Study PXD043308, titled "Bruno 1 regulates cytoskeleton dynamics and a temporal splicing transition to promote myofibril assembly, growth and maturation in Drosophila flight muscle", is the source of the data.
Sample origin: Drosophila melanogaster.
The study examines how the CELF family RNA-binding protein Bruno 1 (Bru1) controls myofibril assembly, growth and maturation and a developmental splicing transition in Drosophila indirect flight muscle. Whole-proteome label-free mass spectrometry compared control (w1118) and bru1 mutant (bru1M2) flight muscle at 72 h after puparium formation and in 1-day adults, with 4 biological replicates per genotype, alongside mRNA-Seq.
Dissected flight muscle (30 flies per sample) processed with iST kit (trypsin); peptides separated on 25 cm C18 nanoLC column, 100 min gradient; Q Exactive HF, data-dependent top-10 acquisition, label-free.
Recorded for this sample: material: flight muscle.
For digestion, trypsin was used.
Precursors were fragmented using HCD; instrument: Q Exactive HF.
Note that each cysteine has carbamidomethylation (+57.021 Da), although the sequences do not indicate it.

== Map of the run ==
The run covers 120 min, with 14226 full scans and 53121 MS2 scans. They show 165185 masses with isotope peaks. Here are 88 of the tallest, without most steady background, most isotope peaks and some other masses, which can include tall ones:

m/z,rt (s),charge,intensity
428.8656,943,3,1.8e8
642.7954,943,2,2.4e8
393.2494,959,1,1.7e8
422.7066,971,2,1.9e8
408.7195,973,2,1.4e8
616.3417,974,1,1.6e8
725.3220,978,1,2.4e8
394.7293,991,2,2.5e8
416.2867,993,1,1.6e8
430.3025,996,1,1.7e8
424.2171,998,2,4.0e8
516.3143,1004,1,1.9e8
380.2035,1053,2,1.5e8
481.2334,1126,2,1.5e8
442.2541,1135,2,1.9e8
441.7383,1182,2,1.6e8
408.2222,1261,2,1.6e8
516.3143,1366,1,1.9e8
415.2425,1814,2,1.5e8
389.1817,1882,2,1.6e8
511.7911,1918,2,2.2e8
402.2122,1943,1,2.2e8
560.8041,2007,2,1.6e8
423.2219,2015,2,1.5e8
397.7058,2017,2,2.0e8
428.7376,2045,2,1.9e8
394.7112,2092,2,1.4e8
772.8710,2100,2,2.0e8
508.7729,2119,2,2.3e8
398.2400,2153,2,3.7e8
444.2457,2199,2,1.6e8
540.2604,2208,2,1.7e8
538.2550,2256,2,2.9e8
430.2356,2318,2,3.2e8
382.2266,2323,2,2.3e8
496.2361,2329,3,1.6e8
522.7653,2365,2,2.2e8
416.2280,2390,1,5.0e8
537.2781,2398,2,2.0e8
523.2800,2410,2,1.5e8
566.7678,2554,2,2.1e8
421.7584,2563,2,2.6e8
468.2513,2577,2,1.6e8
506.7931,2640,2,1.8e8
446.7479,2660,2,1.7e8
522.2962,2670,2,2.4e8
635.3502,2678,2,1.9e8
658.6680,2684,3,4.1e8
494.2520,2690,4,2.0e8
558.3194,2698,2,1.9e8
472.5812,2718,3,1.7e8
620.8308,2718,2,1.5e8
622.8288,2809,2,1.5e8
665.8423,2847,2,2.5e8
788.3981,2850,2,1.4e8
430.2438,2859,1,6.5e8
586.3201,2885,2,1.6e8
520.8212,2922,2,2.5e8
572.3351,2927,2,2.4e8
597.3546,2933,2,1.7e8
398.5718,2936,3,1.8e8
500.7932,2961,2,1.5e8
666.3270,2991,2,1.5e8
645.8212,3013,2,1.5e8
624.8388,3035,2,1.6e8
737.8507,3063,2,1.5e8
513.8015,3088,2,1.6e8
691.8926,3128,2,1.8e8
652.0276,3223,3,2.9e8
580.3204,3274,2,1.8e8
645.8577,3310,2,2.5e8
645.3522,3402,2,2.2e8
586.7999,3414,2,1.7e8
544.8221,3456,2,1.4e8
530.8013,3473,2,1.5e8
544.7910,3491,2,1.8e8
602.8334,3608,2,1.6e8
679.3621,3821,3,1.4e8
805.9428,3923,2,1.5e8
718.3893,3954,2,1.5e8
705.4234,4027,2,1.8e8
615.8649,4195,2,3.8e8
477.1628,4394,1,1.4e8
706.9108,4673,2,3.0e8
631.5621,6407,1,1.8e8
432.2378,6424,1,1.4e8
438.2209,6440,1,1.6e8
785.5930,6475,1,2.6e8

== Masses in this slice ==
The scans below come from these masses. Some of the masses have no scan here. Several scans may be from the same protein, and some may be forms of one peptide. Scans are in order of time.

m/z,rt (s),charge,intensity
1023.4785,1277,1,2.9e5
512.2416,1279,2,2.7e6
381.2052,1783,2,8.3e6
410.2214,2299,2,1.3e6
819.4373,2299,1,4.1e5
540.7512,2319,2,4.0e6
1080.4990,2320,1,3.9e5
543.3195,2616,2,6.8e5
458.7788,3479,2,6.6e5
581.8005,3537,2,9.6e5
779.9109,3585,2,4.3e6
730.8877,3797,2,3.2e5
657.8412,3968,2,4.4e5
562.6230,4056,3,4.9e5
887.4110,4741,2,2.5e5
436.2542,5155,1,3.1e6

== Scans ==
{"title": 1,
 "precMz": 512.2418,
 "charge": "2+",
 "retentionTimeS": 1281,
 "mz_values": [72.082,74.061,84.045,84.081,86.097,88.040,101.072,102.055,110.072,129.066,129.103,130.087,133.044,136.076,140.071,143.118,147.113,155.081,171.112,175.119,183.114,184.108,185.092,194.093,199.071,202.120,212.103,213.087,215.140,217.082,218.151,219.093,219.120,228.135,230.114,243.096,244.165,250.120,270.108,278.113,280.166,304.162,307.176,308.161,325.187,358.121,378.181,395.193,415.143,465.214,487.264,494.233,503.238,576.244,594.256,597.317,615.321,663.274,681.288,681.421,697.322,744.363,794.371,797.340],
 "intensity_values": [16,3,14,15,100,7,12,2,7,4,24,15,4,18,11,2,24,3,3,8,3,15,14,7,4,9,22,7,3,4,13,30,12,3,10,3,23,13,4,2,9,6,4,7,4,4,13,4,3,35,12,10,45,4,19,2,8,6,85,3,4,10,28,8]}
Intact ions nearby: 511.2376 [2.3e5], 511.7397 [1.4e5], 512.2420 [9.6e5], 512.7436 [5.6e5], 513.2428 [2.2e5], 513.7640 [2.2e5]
Interpreted peaks:
immonium T	74.061
immonium E-H2O	84.045
immonium K-NH3	84.081
immonium L/I	86.097
a1+	101.072
immonium E	102.055
y1-H2O+	129.103
y1-NH3+	130.087
immonium C(cam)	133.044
y1+	147.113
int. SE-H2O	199.071
a2+	202.120
b2-H2O+	212.103
b2-NH3+	213.087
int. TI	215.140
int. SE	217.082
y2+	218.151
b2+	230.114
b3-H2O+	325.187
y3+	378.181
y4+	465.214
precursor-H2O++	503.238
y5-H2O+	576.244
y5+	594.256
y6-H2O+	663.274
y6+	681.288
y7+	794.371
Suggested sequence: QTISESCAK (99%)

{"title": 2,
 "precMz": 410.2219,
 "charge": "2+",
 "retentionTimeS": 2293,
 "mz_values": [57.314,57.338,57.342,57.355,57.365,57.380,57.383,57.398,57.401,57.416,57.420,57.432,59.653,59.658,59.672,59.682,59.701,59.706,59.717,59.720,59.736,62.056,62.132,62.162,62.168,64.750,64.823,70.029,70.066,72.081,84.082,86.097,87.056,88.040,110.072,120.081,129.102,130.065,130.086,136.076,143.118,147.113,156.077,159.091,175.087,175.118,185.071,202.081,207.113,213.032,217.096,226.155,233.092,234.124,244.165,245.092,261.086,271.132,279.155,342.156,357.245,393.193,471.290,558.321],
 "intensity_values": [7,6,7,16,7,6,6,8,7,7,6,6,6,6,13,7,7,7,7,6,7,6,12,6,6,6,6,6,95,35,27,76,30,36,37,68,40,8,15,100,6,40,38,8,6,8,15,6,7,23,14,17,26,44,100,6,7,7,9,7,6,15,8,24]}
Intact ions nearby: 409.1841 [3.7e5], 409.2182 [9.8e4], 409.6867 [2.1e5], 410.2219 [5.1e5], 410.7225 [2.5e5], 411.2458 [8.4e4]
Interpreted peaks:
immonium P	70.066
immonium K-NH3	84.082
immonium L/I	86.097
a1+	87.056
immonium F	120.081
y1-H2O+	129.102
y1-NH3+	130.086
y1+	147.113
int. SN	202.081
y2-H2O+	226.155
a2+	234.124
y2+	244.165
b2-NH3+	245.092
y3+	357.245
y4+	471.290
y5+	558.321
Suggested sequence: NFSNLPK (99%)

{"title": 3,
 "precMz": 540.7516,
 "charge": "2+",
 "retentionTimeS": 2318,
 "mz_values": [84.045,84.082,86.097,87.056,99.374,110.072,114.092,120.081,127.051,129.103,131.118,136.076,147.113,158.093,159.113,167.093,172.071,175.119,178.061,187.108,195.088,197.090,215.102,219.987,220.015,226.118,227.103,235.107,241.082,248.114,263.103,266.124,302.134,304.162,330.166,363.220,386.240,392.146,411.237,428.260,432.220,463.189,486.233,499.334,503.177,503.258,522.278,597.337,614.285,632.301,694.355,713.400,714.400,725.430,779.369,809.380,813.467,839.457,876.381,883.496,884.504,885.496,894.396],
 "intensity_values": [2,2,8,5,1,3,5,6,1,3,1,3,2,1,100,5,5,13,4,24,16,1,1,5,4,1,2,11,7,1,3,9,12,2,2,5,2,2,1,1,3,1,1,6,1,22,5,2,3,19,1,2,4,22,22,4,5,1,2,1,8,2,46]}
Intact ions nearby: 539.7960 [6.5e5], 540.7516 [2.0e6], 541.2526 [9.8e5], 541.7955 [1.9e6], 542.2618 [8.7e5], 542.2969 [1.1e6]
Interpreted peaks:
immonium E-H2O	84.045
immonium F	120.081
y1-NH3+	158.093
a2+	159.113
y1+	175.119
b2+	187.108
int. VD	215.102
int. DF-CO	235.107
int. DF	263.103
b3+	302.134
y2+	304.162
int. DFE	392.146
y3+	432.220
y4-NH3+	486.233
y4+	503.258
y5-H2O+	614.285
y5+	632.301
y6+	779.369
y7-H2O+	876.381
y7+	894.396
Suggested sequence: SVDFEAQER (99%)

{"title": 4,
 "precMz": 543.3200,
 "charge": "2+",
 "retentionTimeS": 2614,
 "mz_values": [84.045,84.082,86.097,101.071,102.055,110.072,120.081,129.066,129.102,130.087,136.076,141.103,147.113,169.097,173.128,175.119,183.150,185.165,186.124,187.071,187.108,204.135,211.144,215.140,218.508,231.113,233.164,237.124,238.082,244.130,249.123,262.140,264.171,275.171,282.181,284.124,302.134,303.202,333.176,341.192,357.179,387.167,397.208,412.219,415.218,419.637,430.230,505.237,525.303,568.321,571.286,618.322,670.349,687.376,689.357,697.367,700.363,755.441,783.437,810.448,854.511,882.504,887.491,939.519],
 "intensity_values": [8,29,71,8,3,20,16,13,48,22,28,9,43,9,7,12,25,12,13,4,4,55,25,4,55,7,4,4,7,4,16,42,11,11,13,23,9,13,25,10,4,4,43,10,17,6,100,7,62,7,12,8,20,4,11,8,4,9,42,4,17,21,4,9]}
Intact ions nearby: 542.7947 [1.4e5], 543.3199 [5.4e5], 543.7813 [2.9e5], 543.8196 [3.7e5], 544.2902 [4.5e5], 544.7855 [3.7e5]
Interpreted peaks:
immonium E-H2O	84.045
immonium K-NH3	84.082
immonium L/I	86.097
immonium E	102.055
y1-H2O+	129.102
y1-NH3+	130.087
y1+	147.113
y2-H2O+	186.124
y2-NH3+	187.108
y2+	204.135
y3+	303.202
b5+	571.286
b6+	670.349
a7+	755.441
b7+	783.437
a8+	854.511
b8+	882.504
b9+	939.519
Suggested sequence: GDRIEVLVGK (99%)

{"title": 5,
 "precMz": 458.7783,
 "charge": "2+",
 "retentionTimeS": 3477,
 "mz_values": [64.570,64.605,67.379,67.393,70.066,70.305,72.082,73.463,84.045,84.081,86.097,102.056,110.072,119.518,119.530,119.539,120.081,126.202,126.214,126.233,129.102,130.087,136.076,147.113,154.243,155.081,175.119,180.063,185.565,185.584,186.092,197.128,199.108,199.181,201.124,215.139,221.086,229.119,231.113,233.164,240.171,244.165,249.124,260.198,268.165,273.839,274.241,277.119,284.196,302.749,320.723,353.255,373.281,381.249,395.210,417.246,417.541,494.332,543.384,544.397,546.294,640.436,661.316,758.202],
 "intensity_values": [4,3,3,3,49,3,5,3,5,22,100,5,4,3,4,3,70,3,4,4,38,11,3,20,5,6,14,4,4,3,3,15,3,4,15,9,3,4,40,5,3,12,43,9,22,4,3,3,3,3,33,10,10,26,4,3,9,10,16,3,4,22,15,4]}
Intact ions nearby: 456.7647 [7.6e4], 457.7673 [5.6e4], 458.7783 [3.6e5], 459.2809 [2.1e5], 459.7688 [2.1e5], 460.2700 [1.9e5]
Interpreted peaks:
immonium P	70.066
immonium E-H2O	84.045
immonium K-NH3	84.081
immonium L/I	86.097
a1+	102.056
immonium F	120.081
y1-H2O+	129.102
y1-NH3+	130.087
y1+	147.113
int. PG	155.081
a2+	249.124
y2+	260.198
int. PGI	268.165
b2+	277.119
int. GII	284.196
y6++	320.723
y3+	373.281
int. PGII	381.249
int. PGIII	494.332
y5+	543.384
y6+	640.436
Suggested sequence: EFPGIIIK (95%)

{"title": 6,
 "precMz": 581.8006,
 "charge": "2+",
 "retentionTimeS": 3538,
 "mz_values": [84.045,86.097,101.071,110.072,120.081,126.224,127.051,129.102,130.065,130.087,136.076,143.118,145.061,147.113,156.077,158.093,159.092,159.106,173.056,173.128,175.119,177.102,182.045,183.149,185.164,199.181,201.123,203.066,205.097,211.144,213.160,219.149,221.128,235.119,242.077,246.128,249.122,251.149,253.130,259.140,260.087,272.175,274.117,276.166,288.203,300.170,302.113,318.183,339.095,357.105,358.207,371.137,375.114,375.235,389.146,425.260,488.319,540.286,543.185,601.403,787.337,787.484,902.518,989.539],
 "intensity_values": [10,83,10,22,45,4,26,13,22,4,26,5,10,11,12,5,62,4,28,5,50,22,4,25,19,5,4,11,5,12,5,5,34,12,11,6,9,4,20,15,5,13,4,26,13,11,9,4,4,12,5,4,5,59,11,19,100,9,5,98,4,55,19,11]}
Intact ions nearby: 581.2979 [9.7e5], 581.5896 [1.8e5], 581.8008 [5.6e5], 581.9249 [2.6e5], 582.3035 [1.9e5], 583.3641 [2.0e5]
Interpreted peaks:
immonium L/I	86.097
a2+	145.061
y1-NH3+	158.093
immonium W	159.092
b2+	173.056
int. VT-CO	173.128
y1+	175.119
int. IV-CO	185.164
int. VT	201.123
int. DS	203.066
int. IV	213.160
b3-H2O+	242.077
y2-NH3+	259.140
b3+	260.087
int. WL-CO	272.175
int. DW-CO	274.117
y2+	276.166
int. WL	300.170
int. DW	302.113
b4-H2O+	357.105
y3-NH3+	358.207
int. SDW-H2O	371.137
b4+	375.114
y3+	375.235
int. SDW	389.146
y4+	488.319
b5-H2O+	543.185
y5+	601.403
y6+	787.484
y8+	989.539
Suggested sequence: GDSDWLIVTR with an M+1 precursor (99%)

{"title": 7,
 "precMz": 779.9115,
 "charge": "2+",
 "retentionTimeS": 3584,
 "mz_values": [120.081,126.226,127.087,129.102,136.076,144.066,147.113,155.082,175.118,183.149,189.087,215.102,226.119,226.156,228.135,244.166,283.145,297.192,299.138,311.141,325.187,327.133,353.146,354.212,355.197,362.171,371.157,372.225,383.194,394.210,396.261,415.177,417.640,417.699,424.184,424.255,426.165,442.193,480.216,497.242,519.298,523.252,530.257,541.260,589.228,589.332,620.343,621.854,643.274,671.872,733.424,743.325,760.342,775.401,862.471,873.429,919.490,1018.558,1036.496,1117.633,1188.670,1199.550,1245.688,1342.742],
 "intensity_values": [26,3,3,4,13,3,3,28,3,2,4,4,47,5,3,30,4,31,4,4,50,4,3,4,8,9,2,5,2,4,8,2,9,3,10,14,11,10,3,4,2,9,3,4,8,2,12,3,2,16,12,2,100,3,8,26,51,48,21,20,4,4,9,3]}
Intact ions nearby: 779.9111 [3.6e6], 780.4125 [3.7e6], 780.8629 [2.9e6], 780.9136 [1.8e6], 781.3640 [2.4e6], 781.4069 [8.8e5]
Interpreted peaks:
immonium F	120.081
y1-H2O+	129.102
y1+	147.113
a2+	189.087
int. PGA	226.119
y2-H2O+	226.156
int. GAV	228.135
y2+	244.166
int. PGAV	325.187
b4-H2O+	353.146
y3-H2O+	354.212
y3-NH3+	355.197
b4+	371.157
y3+	372.225
b5-H2O+	424.184
int. PGAVV	424.255
b5+	442.193
y4+	519.298
b6-H2O+	523.252
b6+	541.260
y5+	620.343
y13++	671.872
y6+	733.424
y7+	862.471
y8+	919.490
y9+	1018.558
y10+	1117.633
y11+	1188.670
y12+	1245.688
y13+	1342.742
Suggested sequence: DTPGAVVGEITFQPK (99%)
Likely co-fragmented peptide: VDFYYLPGSSPCR, charge 2, m/z 780.86; its peaks: y1+ 175.118, b2+ 215.102, b3+ 362.171, y7+ 760.342, y8+ 873.429, y9+ 1036.496, y10+ 1199.550

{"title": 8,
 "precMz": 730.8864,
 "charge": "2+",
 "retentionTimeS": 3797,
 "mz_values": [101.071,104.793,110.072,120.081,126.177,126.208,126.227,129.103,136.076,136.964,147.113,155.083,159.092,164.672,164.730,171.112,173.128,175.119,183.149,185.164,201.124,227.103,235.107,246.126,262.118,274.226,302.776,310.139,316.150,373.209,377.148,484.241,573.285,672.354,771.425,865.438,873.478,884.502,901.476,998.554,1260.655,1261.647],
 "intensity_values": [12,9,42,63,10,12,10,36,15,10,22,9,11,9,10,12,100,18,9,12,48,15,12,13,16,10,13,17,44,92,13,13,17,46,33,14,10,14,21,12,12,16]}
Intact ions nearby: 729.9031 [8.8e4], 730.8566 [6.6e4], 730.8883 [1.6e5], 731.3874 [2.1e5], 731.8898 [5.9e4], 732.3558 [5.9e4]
Interpreted peaks:
immonium F	120.081
y1-H2O+	129.103
y1+	147.113
int. VA	171.112
a2+	173.128
b2+	201.124
int. EP	227.103
int. FN	262.118
b3+	316.150
y3+	373.209
int. DFN	377.148
y4-H2O+	484.241
y5+	573.285
y6+	672.354
y7+	771.425
y8+	884.502
y9+	998.554
y11+	1260.655
Suggested sequence: SLDFNLVVAEPEK (99%)

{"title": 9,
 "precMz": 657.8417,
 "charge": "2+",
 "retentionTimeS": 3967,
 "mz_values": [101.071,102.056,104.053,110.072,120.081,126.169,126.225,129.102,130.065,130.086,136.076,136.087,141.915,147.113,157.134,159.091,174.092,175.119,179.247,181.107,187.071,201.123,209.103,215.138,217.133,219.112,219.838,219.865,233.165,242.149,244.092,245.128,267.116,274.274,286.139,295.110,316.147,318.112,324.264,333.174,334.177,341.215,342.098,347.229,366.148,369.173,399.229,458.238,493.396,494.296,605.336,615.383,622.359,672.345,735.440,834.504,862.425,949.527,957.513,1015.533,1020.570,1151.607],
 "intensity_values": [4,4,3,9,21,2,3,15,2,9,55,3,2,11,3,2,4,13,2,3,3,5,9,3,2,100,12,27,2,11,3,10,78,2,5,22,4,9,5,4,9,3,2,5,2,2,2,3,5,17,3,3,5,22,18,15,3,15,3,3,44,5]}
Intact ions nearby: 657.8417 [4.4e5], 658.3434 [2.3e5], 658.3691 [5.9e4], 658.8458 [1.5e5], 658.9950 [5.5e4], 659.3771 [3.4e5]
Interpreted peaks:
immonium Q	101.071
immonium M	104.053
immonium F	120.081
y1-H2O+	129.102
y1-NH3+	130.086
immonium Y	136.076
y1+	147.113
int. AD	187.071
int. SI	201.123
int. LQ	242.149
a2+	267.116
int. ADV	286.139
b2+	295.110
int. MAD	318.112
int. VLQ	341.215
y3+	347.229
b3+	366.148
y4+	494.296
y5+	622.359
y6+	735.440
y7+	834.504
y8+	949.527
y9+	1020.570
y10+	1151.607
Suggested sequence: YMADVLQFSIK (99%)

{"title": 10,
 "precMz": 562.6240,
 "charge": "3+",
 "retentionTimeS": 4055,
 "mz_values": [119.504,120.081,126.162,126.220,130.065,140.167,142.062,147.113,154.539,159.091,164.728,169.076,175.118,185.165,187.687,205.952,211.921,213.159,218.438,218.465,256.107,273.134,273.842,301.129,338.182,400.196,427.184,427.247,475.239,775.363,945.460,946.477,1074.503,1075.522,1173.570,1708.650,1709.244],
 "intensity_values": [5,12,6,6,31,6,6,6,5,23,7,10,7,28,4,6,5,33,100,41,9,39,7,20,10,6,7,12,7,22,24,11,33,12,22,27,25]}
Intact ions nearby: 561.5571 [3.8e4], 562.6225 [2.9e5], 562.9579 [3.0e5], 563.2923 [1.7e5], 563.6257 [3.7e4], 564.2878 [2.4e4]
Interpreted peaks:
immonium W	159.091
y1+	175.118
a2+	273.134
b2+	301.129
y2+	338.182
b3+	400.196
y3+	475.239
y5+	775.363
y7+	945.460
y8+	1074.503
y9+	1173.570
Suggested sequence: NWVIVEGLNWHYR (99%)

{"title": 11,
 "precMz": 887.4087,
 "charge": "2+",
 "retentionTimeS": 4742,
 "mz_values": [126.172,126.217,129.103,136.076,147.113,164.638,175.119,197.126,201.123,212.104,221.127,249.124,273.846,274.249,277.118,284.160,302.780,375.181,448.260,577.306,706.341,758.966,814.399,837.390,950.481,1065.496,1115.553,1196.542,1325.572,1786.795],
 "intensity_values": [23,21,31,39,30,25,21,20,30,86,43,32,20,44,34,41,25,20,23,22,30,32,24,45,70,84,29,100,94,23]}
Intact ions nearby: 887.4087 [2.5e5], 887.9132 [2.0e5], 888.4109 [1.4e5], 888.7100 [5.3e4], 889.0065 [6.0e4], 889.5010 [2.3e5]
Interpreted peaks:
y1-H2O+	129.103
y1+	147.113
b2+	201.123
int. TF-CO	221.127
int. TF	249.124
int. FE	277.118
b3-H2O+	284.160
y4+	448.260
y5+	577.306
y6+	706.341
y7+	837.390
y8+	950.481
y9+	1065.496
y10+	1196.542
y11+	1325.572
Suggested sequence: LSTFEMDIMEEMGIK (99%)

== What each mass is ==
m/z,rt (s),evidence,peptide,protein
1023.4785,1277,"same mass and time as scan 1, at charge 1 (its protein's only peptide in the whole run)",QTISESCAK,Ggamma1 (rests on one peptide)
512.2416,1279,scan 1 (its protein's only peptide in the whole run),QTISESCAK,Ggamma1 (rests on one peptide)
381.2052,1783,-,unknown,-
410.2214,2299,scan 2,NFSNLPK,mRpL24
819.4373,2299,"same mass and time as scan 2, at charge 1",NFSNLPK,mRpL24
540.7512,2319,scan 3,SVDFEAQER,Lethal (2) 01810 (F2YPN7)
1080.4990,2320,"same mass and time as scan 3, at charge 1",SVDFEAQER,Lethal (2) 01810 (F2YPN7)
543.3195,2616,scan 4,GDRIEVLVGK,mRpL24
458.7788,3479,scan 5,EFPGIIIK,mRpL24
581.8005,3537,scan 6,GDSDWLIVTR with an M+1 precursor,Lethal (2) 01810 (F2YPN7)
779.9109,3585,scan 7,DTPGAVVGEITFQPK,mRpL24
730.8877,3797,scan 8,SLDFNLVVAEPEK,Rab39
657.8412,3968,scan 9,YMADVLQFSIK,Lethal (2) 01810 (F2YPN7)
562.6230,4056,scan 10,NWVIVEGLNWHYR,mRpL24
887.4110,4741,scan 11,LSTFEMDIMEEMGIK,mRpL24
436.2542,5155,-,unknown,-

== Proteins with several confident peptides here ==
- Scans 2, 4, 5, 7, 10 and 11: 6 peptides of Large ribosomal subunit protein uL24m (mRpL24, Q9VMY1). These scans cover residues 13-19, 87-96, 112-124, 131-138 and 207-236 of its 247 residues.
- Scans 3, 6 and 9: 3 peptides of Lethal (2) 01810 (l(2)01810, F2YPN7). These scans cover residues 137-146, 295-305 and 474-482 of its 496 residues.